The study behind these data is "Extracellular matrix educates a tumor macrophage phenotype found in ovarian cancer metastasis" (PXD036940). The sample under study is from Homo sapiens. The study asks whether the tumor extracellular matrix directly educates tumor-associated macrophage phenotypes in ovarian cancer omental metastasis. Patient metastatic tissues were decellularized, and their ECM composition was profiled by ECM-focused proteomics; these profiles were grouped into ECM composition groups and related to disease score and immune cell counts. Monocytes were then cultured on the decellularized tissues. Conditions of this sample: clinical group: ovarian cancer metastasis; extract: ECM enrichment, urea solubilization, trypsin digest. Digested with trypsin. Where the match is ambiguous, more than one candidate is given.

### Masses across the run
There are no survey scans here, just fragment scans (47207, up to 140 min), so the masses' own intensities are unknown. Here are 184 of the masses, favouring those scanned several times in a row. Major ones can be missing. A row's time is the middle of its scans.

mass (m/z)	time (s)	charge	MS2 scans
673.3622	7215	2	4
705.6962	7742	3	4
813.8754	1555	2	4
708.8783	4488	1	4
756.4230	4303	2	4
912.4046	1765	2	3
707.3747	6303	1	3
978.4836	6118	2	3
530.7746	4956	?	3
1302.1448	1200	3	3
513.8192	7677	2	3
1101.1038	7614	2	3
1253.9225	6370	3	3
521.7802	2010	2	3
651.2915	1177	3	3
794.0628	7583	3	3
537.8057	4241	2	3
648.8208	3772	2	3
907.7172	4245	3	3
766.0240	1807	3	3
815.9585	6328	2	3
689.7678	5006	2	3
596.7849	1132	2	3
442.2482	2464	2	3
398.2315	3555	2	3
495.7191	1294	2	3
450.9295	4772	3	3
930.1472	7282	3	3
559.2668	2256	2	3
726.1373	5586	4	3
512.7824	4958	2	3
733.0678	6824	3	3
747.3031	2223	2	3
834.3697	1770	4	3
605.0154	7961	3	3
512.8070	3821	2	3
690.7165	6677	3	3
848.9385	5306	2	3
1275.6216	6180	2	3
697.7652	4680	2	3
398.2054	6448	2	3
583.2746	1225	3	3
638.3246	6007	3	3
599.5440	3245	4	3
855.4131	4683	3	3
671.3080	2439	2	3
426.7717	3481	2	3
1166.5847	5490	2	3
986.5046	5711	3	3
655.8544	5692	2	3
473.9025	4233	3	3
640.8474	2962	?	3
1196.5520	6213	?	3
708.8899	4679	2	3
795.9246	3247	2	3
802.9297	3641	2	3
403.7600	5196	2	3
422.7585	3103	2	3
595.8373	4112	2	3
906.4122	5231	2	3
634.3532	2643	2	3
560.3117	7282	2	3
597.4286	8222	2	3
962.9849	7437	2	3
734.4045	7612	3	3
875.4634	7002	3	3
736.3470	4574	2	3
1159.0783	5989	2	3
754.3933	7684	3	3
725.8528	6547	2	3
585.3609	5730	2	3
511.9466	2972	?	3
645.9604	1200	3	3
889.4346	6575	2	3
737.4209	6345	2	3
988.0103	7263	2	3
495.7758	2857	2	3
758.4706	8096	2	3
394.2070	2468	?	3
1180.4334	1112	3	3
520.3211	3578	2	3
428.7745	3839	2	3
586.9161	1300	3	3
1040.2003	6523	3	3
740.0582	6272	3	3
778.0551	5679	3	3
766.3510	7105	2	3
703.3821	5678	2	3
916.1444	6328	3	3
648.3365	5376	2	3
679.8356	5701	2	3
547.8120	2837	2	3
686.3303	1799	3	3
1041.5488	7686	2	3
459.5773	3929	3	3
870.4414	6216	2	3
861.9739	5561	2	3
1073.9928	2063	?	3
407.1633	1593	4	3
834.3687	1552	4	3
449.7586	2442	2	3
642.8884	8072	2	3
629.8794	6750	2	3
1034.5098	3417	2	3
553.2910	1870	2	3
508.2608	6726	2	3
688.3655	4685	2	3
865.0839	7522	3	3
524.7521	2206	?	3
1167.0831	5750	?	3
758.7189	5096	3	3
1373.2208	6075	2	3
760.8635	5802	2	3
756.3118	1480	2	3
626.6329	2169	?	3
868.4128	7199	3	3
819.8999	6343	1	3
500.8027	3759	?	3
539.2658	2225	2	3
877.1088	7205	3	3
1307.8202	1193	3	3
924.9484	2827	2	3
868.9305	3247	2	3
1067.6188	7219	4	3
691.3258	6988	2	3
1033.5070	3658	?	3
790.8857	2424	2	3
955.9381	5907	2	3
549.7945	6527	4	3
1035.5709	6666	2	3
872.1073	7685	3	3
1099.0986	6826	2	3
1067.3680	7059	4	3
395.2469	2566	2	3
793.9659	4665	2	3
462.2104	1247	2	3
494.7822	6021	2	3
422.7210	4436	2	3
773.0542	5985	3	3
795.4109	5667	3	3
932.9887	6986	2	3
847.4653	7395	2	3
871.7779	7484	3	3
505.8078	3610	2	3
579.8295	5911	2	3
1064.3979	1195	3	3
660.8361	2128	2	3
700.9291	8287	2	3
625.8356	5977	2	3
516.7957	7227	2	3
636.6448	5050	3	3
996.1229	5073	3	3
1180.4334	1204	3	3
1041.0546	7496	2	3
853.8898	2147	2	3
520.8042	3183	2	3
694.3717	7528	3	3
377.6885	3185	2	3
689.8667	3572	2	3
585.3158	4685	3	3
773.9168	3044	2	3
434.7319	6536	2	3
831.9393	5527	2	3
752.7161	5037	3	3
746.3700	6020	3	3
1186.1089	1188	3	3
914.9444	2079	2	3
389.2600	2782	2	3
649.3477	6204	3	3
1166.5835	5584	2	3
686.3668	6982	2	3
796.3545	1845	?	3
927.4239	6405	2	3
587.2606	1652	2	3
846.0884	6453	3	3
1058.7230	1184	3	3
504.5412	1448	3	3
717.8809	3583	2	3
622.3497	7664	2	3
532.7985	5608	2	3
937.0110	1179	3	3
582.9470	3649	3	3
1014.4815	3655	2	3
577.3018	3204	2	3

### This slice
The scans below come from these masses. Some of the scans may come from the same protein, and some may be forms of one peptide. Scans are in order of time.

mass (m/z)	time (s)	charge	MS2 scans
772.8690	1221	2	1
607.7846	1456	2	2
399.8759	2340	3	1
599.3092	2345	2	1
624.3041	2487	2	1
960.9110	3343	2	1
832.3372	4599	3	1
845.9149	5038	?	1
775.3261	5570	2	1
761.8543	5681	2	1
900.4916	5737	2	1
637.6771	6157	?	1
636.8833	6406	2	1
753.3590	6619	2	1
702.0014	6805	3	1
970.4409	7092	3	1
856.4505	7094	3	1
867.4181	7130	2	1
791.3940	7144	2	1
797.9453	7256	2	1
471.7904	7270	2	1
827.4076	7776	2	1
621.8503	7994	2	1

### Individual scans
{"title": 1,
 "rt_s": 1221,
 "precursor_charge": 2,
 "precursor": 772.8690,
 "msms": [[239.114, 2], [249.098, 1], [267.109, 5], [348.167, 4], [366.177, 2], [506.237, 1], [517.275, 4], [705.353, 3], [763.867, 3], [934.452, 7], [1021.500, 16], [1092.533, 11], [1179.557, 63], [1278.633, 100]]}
Fragment matches:
1278.633 y13
1179.557 y12
1021.500 y10
1092.533 y11
934.452 y9
267.109 b2
517.275 y5
348.167 b3-H2O
763.867 p-H2O++
705.353 y7
239.114 a2
366.177 b3
249.098 b2-H2O
506.237 b5-H2O
What it could be:
1. HEVSASTQSTPASSR, 99%
From: Spectrin beta chain, non-erythrocytic 1 (SPTBN1, Q01082)

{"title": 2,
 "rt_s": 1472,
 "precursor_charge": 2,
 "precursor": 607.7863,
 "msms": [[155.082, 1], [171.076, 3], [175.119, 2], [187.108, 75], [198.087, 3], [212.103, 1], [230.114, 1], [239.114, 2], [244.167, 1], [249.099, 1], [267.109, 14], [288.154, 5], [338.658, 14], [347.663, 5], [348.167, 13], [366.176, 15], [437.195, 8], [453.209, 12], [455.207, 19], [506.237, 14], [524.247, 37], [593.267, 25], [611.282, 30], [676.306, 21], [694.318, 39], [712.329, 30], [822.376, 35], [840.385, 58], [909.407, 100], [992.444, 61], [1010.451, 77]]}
Compared with scan 1, the neutral mass is about 330.17 Da lighter. The peaks in common include that scan's b2 and b3. Moved by the same mass: scan 1's y5 to 187.108 (y2 here).
Fragment matches:
909.407 b9-H2O
1010.451 b10-H2O
187.108 y2
840.385 b8
694.318 b7-H2O
524.247 b5
822.376 b8-H2O
611.282 b6
712.329 b7
593.267 b6-H2O
455.207 b9-H2O++
366.176 b3
506.237 b5-H2O
267.109 b2
348.167 b3-H2O
453.209 b4
288.154 y3
347.663 b7-H2O++
239.114 a2
249.099 b2-H2O
230.114 internal TQ
212.103 internal TQ-H2O
What it could be:
1. HEVSASTQSTPA, 99%
From: Spectrin beta chain, non-erythrocytic 1 (SPTBN1, Q01082)

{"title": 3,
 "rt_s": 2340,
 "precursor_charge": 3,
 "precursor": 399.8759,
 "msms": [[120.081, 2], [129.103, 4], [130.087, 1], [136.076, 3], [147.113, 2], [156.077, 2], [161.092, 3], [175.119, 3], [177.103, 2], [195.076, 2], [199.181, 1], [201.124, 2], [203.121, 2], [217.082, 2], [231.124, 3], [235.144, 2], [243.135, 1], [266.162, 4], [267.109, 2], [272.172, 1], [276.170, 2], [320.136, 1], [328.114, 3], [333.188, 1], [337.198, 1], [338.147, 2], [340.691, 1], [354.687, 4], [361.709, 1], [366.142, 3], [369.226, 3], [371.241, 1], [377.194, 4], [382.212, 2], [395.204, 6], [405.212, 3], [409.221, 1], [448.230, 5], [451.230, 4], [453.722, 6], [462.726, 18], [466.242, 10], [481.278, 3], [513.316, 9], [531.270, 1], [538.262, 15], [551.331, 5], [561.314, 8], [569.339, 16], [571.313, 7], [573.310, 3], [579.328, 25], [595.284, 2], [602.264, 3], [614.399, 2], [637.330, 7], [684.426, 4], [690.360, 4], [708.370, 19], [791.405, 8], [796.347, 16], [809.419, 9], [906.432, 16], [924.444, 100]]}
Fragment matches:
924.444 b8
579.328 b5
708.370 b6
462.726 b8++
906.432 b8-H2O
466.242 b4
809.419 b7
561.314 b5-H2O
791.405 b7-H2O
395.204 b3
453.722 b8-H2O++
448.230 b4-H2O
551.331 a5
690.360 b6-H2O
377.194 b3-H2O
266.162 b2
451.230 internal HEAI
354.687 b6++
405.212 b7++
161.092 y2
217.082 internal TD
267.109 internal HE
338.147 internal HEA
320.136 internal HEA-H2O
243.135 internal IE
What it could be:
1. KHEAIETDIAA, 99%
From: Spectrin beta chain, non-erythrocytic 1 (SPTBN1, Q01082)

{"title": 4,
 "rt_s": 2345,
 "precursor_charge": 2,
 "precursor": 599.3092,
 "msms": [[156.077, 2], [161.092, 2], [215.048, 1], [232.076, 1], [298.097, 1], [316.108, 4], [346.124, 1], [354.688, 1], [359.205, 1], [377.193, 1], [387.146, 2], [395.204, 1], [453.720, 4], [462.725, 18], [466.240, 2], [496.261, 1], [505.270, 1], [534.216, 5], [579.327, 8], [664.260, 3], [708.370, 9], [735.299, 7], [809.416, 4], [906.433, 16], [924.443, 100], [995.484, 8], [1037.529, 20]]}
The same neutral mass as scan 3, in a different charge state and at about the same time. The peaks in common include that scan's b4, b5, b6, b6++, b7, b8, b8++ and y2.
Fragment matches:
924.443 b8
1037.529 b9
462.725 b8++
906.433 b8-H2O
708.370 b6
579.327 b5
809.416 b7
453.720 b8-H2O++
466.240 b4
161.092 y2
395.204 b3
377.193 b3-H2O
346.124 internal ETD
354.688 b6++
What it could be:
1. KHEAIETDIAA, 99%
From: Spectrin beta chain, non-erythrocytic 1 (SPTBN1, Q01082)

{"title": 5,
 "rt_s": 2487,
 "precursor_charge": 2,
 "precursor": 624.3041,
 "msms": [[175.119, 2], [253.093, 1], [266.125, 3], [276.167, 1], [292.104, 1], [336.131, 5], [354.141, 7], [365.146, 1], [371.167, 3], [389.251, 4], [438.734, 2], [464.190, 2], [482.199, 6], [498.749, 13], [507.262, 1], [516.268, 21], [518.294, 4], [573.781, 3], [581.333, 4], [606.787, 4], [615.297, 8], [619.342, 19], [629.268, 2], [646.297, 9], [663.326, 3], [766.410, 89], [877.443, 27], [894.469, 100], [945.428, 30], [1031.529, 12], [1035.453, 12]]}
Fragment matches:
894.469 y7
766.410 y6
877.443 y7-NH3
516.268 y8++
619.342 y5
1031.529 y8
615.297 p-H2O++
354.141 b3
482.199 b4
336.131 b3-H2O
518.294 y4
389.251 y3
573.781 y9++
266.125 internal HQ
629.268 b5
175.119 y1
464.190 b4-H2O
438.734 y7-H2O++
253.093 internal DH
507.262 y8-H2O++
276.167 y2
What it could be:
1. TDHQFTELTR, 99%
From: Citrate synthase, mitochondrial (CS, O75390)

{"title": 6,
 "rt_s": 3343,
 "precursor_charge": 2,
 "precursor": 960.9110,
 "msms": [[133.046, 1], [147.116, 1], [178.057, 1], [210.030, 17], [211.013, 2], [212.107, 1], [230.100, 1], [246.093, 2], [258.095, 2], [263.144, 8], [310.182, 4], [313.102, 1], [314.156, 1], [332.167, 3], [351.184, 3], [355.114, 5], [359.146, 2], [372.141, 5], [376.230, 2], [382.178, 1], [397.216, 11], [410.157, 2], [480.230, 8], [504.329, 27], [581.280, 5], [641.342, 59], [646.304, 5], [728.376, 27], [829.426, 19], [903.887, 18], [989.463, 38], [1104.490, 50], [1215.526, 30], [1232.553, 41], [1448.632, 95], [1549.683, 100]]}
Fragment matches:
1549.683 y13
1448.632 y12
641.342 y5
1104.490 y9
1232.553 y10
989.463 y8
1215.526 y10-NH3
728.376 y6
829.426 y7
903.887 y15++
397.216 y3
355.114 b3-NH3
372.141 b3
310.182 y2
332.167 internal SPF
258.095 internal PC[Carbamidomethyl]
359.146 internal PC[Carbamidomethyl]T
314.156 internal SPF-H2O
147.116 y1
133.046 C(cam) immonium
230.100 internal PC[Carbamidomethyl]-CO
212.107 b2
What it could be:
1. NPC[Carbamidomethyl]TSEQN[Deamidated]C[Carbamidomethyl]TSPFSYK, 90%
From: Integrin beta-1 (ITGB1, P05556)

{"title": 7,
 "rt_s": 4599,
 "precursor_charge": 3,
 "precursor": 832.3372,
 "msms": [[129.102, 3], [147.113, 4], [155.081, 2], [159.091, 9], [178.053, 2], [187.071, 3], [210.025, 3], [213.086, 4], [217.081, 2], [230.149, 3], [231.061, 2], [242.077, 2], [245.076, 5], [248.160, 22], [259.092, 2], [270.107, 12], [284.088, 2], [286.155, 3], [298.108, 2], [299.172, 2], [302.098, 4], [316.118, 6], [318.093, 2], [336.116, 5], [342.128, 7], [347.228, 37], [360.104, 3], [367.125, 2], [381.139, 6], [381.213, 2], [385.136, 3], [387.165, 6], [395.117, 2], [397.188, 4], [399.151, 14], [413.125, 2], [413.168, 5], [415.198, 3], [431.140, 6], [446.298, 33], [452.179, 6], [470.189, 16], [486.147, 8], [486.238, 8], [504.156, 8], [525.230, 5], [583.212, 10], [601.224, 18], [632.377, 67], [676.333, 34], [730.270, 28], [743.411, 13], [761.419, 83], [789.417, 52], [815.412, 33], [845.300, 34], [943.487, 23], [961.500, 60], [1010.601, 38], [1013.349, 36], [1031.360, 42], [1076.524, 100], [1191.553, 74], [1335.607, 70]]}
Fragment matches:
1076.524 y9
761.419 y6
1191.553 y10
1335.607 y12
632.377 y5
961.500 y8
1031.360 b10
347.228 y3
1013.349 b10-H2O
845.300 b8
446.298 y4
730.270 b7
943.487 y8-H2O
248.160 y2
601.224 b6
470.189 b5
399.151 b4
743.411 y6-H2O
270.107 b3
583.212 b6-H2O
159.091 W immonium
486.238 internal AEWV
342.128 internal PDE
316.118 internal DEA
381.139 b4-H2O
387.165 internal AEW
452.179 b5-H2O
431.140 internal EDGE
245.076 internal DE
413.168 internal PDEA
147.113 y1
302.098 internal EDG
213.086 internal PD
397.188 internal EWV-H2O
187.071 internal GE
230.149 y2-H2O
286.155 internal WV
415.198 internal EWV
129.102 y1-H2O
360.104 internal DDE
318.093 internal SDD
298.108 internal DEA-H2O
381.213 y6++
155.081 b2
231.061 internal DD
284.088 internal EDG-H2O
217.081 internal DE-CO
259.092 internal EE
What it could be:
1. GPDEAMEDGEEGSDDEAEWVVTK, 99%
From: EH domain-containing protein 2 (EHD2, Q9NZN4)

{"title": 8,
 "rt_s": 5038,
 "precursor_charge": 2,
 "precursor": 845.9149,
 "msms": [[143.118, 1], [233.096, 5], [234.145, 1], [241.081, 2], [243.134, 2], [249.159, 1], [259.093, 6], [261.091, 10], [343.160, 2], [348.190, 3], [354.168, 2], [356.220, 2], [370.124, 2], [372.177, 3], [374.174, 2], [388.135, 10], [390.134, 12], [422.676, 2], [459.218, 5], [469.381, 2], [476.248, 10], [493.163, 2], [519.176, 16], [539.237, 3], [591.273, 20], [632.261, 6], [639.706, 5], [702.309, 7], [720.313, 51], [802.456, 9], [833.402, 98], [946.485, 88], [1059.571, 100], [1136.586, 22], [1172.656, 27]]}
Fragment matches:
1059.571 y9
833.402 y7
946.485 y8
720.313 y6
1172.656 y10
591.273 y5
519.176 b4
390.134 b3
261.091 b2
388.135 internal EEE
476.248 y4
702.309 y6-H2O
259.093 internal EE
632.261 b5
459.218 y4-NH3
233.096 a2
348.190 y3
372.177 internal EEI
354.168 internal EEI-H2O
241.081 internal EE-H2O
356.220 internal EIL
370.124 internal EEE-H2O
243.134 internal EI
234.145 y2
What it could be:
1. MEEEILLLEDQNSK, 99%
From: Myosin-10 (MYH10, P35580)

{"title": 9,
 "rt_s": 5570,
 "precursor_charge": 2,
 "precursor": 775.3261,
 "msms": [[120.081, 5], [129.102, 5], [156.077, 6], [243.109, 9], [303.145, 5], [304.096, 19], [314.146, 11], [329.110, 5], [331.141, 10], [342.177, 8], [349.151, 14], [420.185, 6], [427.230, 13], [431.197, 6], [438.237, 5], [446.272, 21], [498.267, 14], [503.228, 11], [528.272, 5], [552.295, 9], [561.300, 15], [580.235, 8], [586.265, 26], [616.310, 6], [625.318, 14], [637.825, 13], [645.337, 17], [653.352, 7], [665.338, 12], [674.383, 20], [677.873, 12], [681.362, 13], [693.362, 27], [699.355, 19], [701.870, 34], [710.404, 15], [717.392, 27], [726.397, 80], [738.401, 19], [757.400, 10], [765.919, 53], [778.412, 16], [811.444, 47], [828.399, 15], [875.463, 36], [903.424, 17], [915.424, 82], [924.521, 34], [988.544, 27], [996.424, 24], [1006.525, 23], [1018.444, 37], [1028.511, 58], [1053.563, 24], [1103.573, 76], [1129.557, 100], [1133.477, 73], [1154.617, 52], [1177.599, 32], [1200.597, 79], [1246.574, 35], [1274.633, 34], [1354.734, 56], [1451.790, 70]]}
Fragment matches:
1133.477 y10
1018.444 y9
304.096 b3
645.337 y6
903.424 y8
498.267 y5
427.230 y4
314.146 y3
243.109 y2
156.077 y1
120.081 F immonium
What it could be:
1. DGMLDDEEFALASH, 99%
From: EH domain-containing protein 2 (EHD2, Q9NZN4)

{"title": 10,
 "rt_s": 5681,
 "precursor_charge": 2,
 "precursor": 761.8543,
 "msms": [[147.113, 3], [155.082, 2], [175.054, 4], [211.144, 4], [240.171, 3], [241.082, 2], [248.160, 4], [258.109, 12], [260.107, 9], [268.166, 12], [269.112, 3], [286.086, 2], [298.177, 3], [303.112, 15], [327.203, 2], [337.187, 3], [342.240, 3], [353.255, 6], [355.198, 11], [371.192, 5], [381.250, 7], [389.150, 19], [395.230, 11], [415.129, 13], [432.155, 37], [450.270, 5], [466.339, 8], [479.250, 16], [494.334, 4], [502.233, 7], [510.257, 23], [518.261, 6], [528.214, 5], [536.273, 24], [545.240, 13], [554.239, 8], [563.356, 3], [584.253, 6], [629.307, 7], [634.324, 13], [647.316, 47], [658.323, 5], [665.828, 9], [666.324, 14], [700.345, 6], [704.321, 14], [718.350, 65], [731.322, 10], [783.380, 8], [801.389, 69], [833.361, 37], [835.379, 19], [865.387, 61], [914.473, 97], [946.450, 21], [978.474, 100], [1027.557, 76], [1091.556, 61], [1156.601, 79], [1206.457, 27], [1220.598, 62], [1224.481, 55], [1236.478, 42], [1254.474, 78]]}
Fragment matches:
978.474 y8
914.473 y8-CH4SO
1156.601 y10-CH4SO
1027.557 y9-CH4SO
801.389 y7-CH4SO
718.350 y6
1220.598 y10
1091.556 y9
865.387 y7
647.316 y5
432.155 b3
510.257 y4
303.112 b2
666.324 y11-NH3++
545.240 b4
415.129 b3-NH3
258.109 internal QE
395.230 y3
665.828 y11-H2O++
629.307 y5-H2O
700.345 y6-H2O
371.192 internal QEL
528.214 b4-NH3
658.323 b5
248.160 y2
175.054 b1
147.113 y1
286.086 b2-NH3
What it could be:
1. [Carbamyl]-MQELLM[Oxidation]AHDFTK, 85%
2. something unlisted, 15%
From: EH domain-containing protein 2 (EHD2, Q9NZN4)

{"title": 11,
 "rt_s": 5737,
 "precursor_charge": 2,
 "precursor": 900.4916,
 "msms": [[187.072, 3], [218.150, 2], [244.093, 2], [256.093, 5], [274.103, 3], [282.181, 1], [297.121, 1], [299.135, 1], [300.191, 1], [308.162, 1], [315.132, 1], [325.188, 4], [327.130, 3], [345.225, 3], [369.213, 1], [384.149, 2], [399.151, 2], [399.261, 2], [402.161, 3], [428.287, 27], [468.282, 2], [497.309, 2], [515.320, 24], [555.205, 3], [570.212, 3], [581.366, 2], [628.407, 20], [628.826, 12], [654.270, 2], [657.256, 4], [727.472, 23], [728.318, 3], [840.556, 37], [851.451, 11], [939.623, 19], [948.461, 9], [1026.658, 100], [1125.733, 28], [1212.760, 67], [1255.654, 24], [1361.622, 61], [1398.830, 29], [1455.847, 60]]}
Fragment matches:
1026.658 y10
1212.760 y12
1455.847 y15
840.556 y8
1398.830 y14
1125.733 y11
428.287 y4
515.320 y5
727.472 y7
628.407 y6
939.623 y9
256.093 b3-H2O
570.212 b7-H2O
402.161 b5
187.072 b2
274.103 b3
327.130 b4-H2O
497.309 y5-H2O
384.149 b5-H2O
218.150 y2
399.261 internal VSVL
244.093 internal GGE
315.132 internal AGGE
282.181 internal PLA
369.213 internal SPLA
300.191 internal SVL
What it could be:
1. GESAGGESVSVLVLSPLAK, 99%
From: Liver carboxylesterase 1 (CES1, P23141)

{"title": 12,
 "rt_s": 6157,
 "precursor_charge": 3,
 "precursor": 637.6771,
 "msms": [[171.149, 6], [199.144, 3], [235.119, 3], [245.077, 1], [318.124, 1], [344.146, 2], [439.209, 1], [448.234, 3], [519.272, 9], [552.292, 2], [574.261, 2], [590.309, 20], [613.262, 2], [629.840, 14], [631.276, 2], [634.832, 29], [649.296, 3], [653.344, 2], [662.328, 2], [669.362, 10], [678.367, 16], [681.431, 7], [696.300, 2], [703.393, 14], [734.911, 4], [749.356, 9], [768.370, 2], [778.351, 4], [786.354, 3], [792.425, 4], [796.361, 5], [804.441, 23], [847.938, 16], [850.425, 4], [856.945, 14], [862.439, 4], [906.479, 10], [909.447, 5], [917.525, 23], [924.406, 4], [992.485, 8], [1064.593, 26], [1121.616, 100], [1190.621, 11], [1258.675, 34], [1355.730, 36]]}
Fragment matches:
1121.616 y10
1355.730 y12
1258.675 y11
1064.593 y9
804.441 y7
917.525 y8
590.309 y5
678.367 y12++
847.938 y15-H2O++
629.840 y11++
703.393 y6
856.945 y15++
1190.621 b11-H2O
906.479 y16++
669.362 y12-H2O++
519.272 y4
171.149 a2
734.911 y13++
792.425 y14++
235.119 internal PH
448.234 y3
199.144 b2
552.292 internal PHGFL
344.146 internal VED
653.344 internal PHGFLT
318.124 y2-NH3
439.209 internal PHGF
245.077 internal ED
What it could be:
1. VVEDLPHGFLTLAALC[Carbamidomethyl]R, 99%
From: Hormone-sensitive lipase (LIPE, Q05469)

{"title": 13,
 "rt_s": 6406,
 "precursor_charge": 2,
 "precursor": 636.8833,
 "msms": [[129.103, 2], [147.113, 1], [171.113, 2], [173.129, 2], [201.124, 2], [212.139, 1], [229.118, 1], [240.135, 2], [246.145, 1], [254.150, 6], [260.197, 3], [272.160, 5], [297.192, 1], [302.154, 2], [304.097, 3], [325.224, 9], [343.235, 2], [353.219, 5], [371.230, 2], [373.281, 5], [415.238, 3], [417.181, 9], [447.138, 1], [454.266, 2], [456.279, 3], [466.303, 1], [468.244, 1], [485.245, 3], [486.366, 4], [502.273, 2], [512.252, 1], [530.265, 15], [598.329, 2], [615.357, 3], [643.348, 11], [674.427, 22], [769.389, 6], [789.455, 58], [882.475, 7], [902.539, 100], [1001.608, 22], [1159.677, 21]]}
Fragment matches:
902.539 y8
789.455 y7
674.427 y6
1001.608 y9
1159.677 y11
417.181 internal IDGM
882.475 b9-H2O
254.150 b3-H2O
769.389 b8-H2O
353.219 b4-H2O
272.160 b3
373.281 y3
486.366 y4
304.097 internal DGM
415.238 internal GMLL
260.197 y2
343.235 a4
173.129 internal TV-CO
371.230 b4
302.154 internal GML
171.113 b2
129.103 y1-H2O
201.124 internal TV
229.118 internal ID
147.113 y1
466.303 b5-H2O
What it could be:
1. LGTVIDGMLLLK, 99%
From: Liver carboxylesterase 1 (CES1, P23141)

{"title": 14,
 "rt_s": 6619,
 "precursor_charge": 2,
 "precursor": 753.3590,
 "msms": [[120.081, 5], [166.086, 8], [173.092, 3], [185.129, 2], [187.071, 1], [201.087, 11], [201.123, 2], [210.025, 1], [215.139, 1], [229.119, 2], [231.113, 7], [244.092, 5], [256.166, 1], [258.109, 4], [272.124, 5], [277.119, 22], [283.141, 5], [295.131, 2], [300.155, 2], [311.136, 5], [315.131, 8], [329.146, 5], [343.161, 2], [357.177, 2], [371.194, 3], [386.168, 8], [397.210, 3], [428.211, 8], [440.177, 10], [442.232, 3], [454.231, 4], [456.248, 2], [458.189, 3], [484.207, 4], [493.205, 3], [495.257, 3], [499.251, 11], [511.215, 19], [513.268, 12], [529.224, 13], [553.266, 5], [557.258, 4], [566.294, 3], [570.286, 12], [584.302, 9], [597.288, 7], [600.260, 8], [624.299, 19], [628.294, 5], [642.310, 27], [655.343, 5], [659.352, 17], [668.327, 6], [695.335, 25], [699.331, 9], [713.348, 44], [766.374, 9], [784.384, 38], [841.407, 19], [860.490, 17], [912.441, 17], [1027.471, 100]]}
Fragment matches:
1027.471 b12
713.348 b8
784.384 b9
642.310 b7
695.335 b8-H2O
277.119 y2-H2O
841.407 b10
511.215 b6-H2O
624.299 b7-H2O
912.441 b11
529.224 b6
201.087 internal AE
440.177 b5-H2O
766.374 b9-H2O
166.086 y1
315.131 internal AGAD
311.136 b4-H2O
329.146 b4
120.081 F immonium
244.092 internal GAD
272.124 internal AAE
258.109 b3
173.092 internal AE-CO
371.194 internal ADIA
458.189 b5
300.155 internal ADI
185.129 internal AL
201.123 internal DI-CO
295.131 y2
357.177 internal GADI
229.119 internal DI
343.161 internal AAEA
256.166 internal ALA
187.071 b2
What it could be:
1. EGAAEALAAGADIAEF, 99%
From: UDP-glucose:glycoprotein glucosyltransferase 1 (UGGT1, Q9NYU2)

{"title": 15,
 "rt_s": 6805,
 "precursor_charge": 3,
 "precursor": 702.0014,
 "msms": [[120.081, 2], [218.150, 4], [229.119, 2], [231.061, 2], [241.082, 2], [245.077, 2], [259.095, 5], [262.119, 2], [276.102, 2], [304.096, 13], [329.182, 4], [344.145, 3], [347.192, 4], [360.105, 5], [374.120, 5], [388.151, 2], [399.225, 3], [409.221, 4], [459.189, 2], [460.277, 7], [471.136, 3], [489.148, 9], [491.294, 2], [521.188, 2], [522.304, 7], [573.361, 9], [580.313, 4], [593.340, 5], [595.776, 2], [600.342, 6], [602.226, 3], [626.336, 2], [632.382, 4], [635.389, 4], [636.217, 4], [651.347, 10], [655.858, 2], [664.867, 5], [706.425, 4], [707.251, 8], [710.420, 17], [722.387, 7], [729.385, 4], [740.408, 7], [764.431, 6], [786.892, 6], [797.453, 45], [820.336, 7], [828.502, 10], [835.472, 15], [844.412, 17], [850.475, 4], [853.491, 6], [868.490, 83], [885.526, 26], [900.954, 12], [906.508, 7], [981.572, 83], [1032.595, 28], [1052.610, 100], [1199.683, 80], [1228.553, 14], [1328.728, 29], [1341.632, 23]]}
Relative to scan 9, this peptide measures about 554.34 Da heavier. Shared peaks include scan 9's b3. Moved by the same mass: scan 9's y1 to 710.420 (y6 here), y2 to 797.453 (y7 here), y3 to 868.490 (y8 here), y4 to 981.572 (y9 here), y5 to 1052.610 (y10 here).
Fragment matches:
1052.610 y10
981.572 y9
868.490 y8
1199.683 y11
797.453 y7
1328.728 y12
844.412 y15++
710.420 y6
304.096 b3
900.954 y16++
573.361 y5
489.148 internal DDEE
460.277 y4
600.342 y11++
360.105 internal DDE
374.120 internal DEE
259.095 internal EE
664.867 y12++
329.182 y3-H2O
409.221 internal LASH
218.150 y2
347.192 y3
729.385 y13++
850.475 y8-H2O
344.145 internal LDD
245.077 internal DE
231.061 internal DD
276.102 a3
229.119 internal LD
491.294 y9++
521.188 internal DEEF
655.858 y12-H2O++
241.082 internal EE-H2O
120.081 F immonium
What it could be:
1. DGMLDDEEFALASHLIEAK, 99%
From: EH domain-containing protein 2 (EHD2, Q9NZN4)

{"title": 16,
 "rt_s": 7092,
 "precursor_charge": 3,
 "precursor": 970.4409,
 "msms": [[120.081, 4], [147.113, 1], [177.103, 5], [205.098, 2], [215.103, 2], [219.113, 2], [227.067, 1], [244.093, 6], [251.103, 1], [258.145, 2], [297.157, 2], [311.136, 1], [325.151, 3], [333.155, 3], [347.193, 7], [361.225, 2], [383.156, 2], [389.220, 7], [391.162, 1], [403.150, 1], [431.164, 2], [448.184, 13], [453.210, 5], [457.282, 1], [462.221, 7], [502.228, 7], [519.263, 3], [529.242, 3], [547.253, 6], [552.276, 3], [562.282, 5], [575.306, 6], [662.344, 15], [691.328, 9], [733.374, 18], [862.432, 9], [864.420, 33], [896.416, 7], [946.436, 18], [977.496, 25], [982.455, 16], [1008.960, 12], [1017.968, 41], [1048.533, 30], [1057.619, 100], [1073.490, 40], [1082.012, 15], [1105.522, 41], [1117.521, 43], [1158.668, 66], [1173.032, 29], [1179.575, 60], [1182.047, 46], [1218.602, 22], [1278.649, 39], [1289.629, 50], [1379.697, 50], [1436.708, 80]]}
Fragment matches:
1179.575 y11
1379.697 y13
1182.047 y22++
1117.521 y21++
1017.968 y19++
1073.490 y20-NH3++
1278.649 y12
864.420 y8
1048.533 y10
1173.032 y22-H2O++
977.496 y9
946.436 b9
733.374 y7
982.455 y18++
662.344 y6
1082.012 y20++
448.184 b4
1008.960 y19-H2O++
896.416 y16++
462.221 y4
347.193 y3
244.093 internal QD
547.253 b5
575.306 y5
177.103 a2
453.210 internal N[Deamidated]HTV
120.081 F immonium
529.242 b5-H2O
333.155 b3
519.263 a5
205.098 b2
258.145 y2-H2O
431.164 b4-NH3
215.103 internal DV
147.113 y1
391.162 internal FQD
What it could be:
1. GFQDVEAQAATC[Carbamidomethyl]N[Deamidated]HTVMALMASLDAEK, 95%
From: Bone marrow stromal antigen 2 (BST2, Q10589)

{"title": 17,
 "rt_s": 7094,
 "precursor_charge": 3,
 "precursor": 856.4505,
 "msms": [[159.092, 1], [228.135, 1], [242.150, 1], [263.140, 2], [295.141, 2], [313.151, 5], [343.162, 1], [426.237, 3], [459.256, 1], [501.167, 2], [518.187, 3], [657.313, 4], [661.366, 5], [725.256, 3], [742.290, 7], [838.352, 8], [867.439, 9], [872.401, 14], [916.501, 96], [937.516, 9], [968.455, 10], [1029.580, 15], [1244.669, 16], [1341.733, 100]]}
Fragment matches:
1341.733 y12
916.501 y8
1244.669 y11
1029.580 y9
872.401 b8
968.455 b9-NH3
742.290 b7-NH3
313.151 internal PSQ
657.313 internal PSTLEE
426.237 internal QIPS
295.141 internal PSQ-H2O
242.150 internal IQ
228.135 b2
What it could be:
1. LNMDGNNLIQIPSQLPSTLEELK, 90%
From: Extracellular matrix protein 2 (ECM2, O94769)

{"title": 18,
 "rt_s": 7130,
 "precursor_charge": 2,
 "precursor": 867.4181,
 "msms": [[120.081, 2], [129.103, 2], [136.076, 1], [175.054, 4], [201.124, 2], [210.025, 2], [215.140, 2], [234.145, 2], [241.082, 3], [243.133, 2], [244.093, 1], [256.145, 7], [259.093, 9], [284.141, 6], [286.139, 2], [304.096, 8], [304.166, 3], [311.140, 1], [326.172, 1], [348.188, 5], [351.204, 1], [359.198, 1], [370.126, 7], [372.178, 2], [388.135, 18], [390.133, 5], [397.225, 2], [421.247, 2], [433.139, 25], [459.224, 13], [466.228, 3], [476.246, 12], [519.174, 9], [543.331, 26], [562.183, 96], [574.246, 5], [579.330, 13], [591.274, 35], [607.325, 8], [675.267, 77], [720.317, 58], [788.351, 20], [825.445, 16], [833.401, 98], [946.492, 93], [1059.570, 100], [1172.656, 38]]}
Relative to scan 8, this peptide measures about 43.01 Da heavier. Recurring here: scan 8's y3, y4, y5, y6, y7, y8, y9 and y10. Moved by the same mass: that scan's b2 to 304.096, b3 to 433.139, b4 to 562.183, b5 to 675.267.
Fragment matches:
1059.570 y9
833.401 y7
562.183 b4
946.492 y8
675.267 b5
720.317 y6
1172.656 y10
591.274 y5
433.139 b3
788.351 b6
388.135 internal EEE
459.224 y4-NH3
476.246 y4
259.093 internal EE
304.096 b2
370.126 internal EEE-H2O
574.246 y5-NH3
348.188 y3
175.054 b1
241.082 internal EE-H2O
372.178 internal EEI
215.140 internal EI-CO
234.145 y2
243.133 internal EI
129.103 y1-H2O
244.093 internal DQ
What it could be:
1. [Carbamyl]-MEEEILLLEDQNSK, 90%
From: Myosin-10 (MYH10, P35580)

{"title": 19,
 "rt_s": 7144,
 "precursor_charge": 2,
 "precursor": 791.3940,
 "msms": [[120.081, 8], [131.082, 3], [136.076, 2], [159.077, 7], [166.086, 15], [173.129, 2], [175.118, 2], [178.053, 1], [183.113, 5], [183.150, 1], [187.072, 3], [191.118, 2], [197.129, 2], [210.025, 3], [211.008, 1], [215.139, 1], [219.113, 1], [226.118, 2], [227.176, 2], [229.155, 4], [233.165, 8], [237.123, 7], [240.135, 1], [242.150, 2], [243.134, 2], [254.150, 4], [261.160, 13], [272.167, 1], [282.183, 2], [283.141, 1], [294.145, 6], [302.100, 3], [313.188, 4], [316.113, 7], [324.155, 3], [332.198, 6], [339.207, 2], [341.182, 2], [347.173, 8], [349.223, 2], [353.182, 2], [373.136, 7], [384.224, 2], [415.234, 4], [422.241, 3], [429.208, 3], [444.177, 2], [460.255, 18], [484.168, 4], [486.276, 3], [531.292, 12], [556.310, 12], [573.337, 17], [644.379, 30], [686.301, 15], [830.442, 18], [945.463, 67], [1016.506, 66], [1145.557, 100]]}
Fragment matches:
1145.557 b11
945.463 b9
1016.506 b10
644.379 b6
460.255 b4
830.442 b8
573.337 b5
166.086 y1
261.160 b2
556.310 b5-NH3
233.165 a2
120.081 F immonium
347.173 internal FAQ
237.123 y2
373.136 internal AGED
159.077 internal SA
316.113 internal EDA
332.198 b3
313.188 internal AQL
131.082 internal SA-CO
187.072 internal GE
324.155 y3
302.100 internal GED
384.224 internal AQLA
242.150 internal QL
243.134 internal EI
215.139 internal EI-CO
219.113 y2-H2O
What it could be:
1. LFAQLAGEDAEISAF, 99%
From: Calpain-2 catalytic subunit (CAPN2, P17655)

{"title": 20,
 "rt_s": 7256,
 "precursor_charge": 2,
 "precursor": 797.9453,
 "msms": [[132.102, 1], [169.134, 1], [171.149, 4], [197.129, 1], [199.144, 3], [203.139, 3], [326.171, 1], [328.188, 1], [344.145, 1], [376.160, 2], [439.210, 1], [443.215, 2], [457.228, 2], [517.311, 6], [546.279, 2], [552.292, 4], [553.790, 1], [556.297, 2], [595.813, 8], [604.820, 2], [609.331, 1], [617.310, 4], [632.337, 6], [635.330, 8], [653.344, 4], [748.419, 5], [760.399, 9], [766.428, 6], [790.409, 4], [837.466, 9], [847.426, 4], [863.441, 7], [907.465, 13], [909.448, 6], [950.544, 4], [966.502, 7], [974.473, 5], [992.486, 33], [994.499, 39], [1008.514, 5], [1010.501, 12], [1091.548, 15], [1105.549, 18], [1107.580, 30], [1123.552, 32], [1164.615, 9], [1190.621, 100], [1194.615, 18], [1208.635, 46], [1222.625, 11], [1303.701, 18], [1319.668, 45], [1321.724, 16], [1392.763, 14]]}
Relative to scan 12, the neutral mass is about 316.13 Da lighter. Recurring here: scan 12's b2. Moved by the same mass, divided by the ion's charge: scan 12's y3 to 132.102 (y1 here), y4 to 203.139 (y2 here), y16++ to 748.419 (y14++ here).
Fragment matches:
1190.621 b11-H2O
1208.635 b11
994.499 b9
1107.580 b10
1303.701 b12-H2O
1321.724 b12
1392.763 b13
595.813 b11-H2O++
966.502 a9
748.419 y14++
847.426 b8
790.409 b7
171.149 a2
552.292 internal PHGFL
653.344 b6
203.139 y2
199.144 b2
604.820 b11++
457.228 internal VEDL
556.297 b5
443.215 b4
132.102 y1
326.171 internal DLP
439.210 internal PHGF
344.145 internal VED
328.188 b3
What it could be:
1. VVEDLPHGFLTLAAL, 99%
From: Hormone-sensitive lipase (LIPE, Q05469)

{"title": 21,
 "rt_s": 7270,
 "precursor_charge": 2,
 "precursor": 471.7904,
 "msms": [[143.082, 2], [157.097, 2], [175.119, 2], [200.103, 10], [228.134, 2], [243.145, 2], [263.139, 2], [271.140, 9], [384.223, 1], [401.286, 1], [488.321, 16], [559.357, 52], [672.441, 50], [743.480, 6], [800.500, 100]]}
Fragment matches:
800.500 y7
559.357 y5
672.441 y6
488.321 y4
200.103 internal AQ
271.140 b3
143.082 b2
243.145 a3
384.223 b4
What it could be:
1. AAQLAIRVT, 99%
From: Large ribosomal subunit protein eL32 (RPL32, P62910)

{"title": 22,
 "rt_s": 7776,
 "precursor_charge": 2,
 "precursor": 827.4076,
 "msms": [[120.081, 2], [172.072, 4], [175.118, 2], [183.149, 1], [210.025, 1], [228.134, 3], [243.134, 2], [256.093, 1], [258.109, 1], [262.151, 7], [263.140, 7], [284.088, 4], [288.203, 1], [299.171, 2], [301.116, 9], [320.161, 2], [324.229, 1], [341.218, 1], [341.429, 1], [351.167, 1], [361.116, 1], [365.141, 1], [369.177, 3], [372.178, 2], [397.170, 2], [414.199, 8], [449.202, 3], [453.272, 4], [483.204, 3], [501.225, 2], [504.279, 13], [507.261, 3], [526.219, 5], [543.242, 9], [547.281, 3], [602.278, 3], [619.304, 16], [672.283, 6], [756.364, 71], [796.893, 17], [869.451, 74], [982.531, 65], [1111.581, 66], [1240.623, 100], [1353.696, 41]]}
Fragment matches:
1240.623 y10
869.451 y7
756.364 y6
1111.581 y9
982.531 y8
1353.696 y11
619.304 y5
504.279 y4
543.242 b4
301.116 b2
414.199 b3
262.151 y2
672.283 b5
526.219 b4-NH3
284.088 b2-NH3
172.072 b1
547.281 y9-H2O++
602.278 y5-NH3
501.225 internal ELEE
243.134 internal EL
175.118 y1
372.178 internal ELE
397.170 b3-NH3
What it could be:
1. [Carbamyl]-QELEEILHDLESR, 80%
2. something unlisted, 20%
From: Myosin-10 (MYH10, P35580), if the peptide is right

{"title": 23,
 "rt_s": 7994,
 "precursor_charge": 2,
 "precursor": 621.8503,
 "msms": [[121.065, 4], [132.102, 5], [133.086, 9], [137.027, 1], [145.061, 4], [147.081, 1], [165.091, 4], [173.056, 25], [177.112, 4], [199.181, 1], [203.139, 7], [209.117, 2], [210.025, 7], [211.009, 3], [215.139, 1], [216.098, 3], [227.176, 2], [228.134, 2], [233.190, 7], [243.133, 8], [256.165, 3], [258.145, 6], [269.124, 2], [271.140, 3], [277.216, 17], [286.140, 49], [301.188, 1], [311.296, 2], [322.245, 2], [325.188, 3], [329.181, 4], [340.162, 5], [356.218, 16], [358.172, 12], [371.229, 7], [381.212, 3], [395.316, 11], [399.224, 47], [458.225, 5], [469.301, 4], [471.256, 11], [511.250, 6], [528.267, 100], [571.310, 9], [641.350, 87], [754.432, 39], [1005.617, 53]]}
Fragment matches:
528.267 b4
641.350 b5
286.140 b2
399.224 b3
754.432 b6
173.056 b1
356.218 internal LIE
471.256 y6-H2O
243.133 internal IE
371.229 a3
203.139 y2
258.145 a2
132.102 y1
469.301 internal LIEI
329.181 internal ISGA
145.061 a1
381.212 b3-H2O
256.165 y3-H2O
271.140 internal GAAA
216.098 internal SGA
227.176 internal LI
199.181 internal LI-CO
215.139 internal IE-CO
What it could be:
1. [Carbamyl]-ELIEIISGAAAL, 90%
From: ATP synthase F(1) complex subunit gamma, mitochondrial (ATP5F1C, P36542)

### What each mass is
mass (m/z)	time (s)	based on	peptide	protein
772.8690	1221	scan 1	HEVSASTQSTPASSR	SPTBN1
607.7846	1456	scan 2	HEVSASTQSTPA	SPTBN1
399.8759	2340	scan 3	KHEAIETDIAA	SPTBN1
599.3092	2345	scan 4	KHEAIETDIAA	SPTBN1
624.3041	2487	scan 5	TDHQFTELTR	CS
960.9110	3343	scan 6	NPC[Carbamidomethyl]TSEQN[Deamidated]C[Carbamidomethyl]TSPFSYK	ITGB1
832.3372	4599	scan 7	GPDEAMEDGEEGSDDEAEWVVTK	EHD2
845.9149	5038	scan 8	MEEEILLLEDQNSK	MYH10
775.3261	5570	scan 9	DGMLDDEEFALASH	EHD2
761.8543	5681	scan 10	[Carbamyl]-MQELLM[Oxidation]AHDFTK	EHD2
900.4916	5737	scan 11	GESAGGESVSVLVLSPLAK	CES1
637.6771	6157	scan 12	VVEDLPHGFLTLAALC[Carbamidomethyl]R	LIPE
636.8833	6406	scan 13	LGTVIDGMLLLK	CES1
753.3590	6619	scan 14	EGAAEALAAGADIAEF	UGGT1
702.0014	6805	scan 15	DGMLDDEEFALASHLIEAK	EHD2
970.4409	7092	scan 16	GFQDVEAQAATC[Carbamidomethyl]N[Deamidated]HTVMALMASLDAEK	BST2
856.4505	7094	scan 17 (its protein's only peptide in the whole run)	LNMDGNNLIQIPSQLPSTLEELK	ECM2 (rests on one peptide)
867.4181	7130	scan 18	[Carbamyl]-MEEEILLLEDQNSK	MYH10
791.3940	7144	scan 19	LFAQLAGEDAEISAF	CAPN2
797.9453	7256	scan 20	VVEDLPHGFLTLAAL	LIPE
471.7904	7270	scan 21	AAQLAIRVT	RPL32
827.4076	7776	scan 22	[Carbamyl]-QELEEILHDLESR (uncertain)	MYH10, if the peptide is right
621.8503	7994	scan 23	[Carbamyl]-ELIEIISGAAAL	ATP5F1C

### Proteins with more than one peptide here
- Scans 1, 2, 3 and 4: 3 peptides of Spectrin beta chain, non-erythrocytic 1 (SPTBN1, Q01082). These scans cover residues 463-473 and 2311-2325 of its 2364 residues.
- Scans 7, 9, 10 and 15: 4 peptides of EH domain-containing protein 2 (EHD2, Q9NZN4). These scans cover residues 359-370, 426-448 and 498-516 of its 543 residues.
- Scans 11 and 13: 2 peptides of Liver carboxylesterase 1 (CES1, P23141). These scans cover residues 219-237 and 319-330 of its 567 residues.
- Scans 12 and 20: 2 peptides of Hormone-sensitive lipase (LIPE, Q05469). These scans cover residues 1018-1034 of its 1076 residues.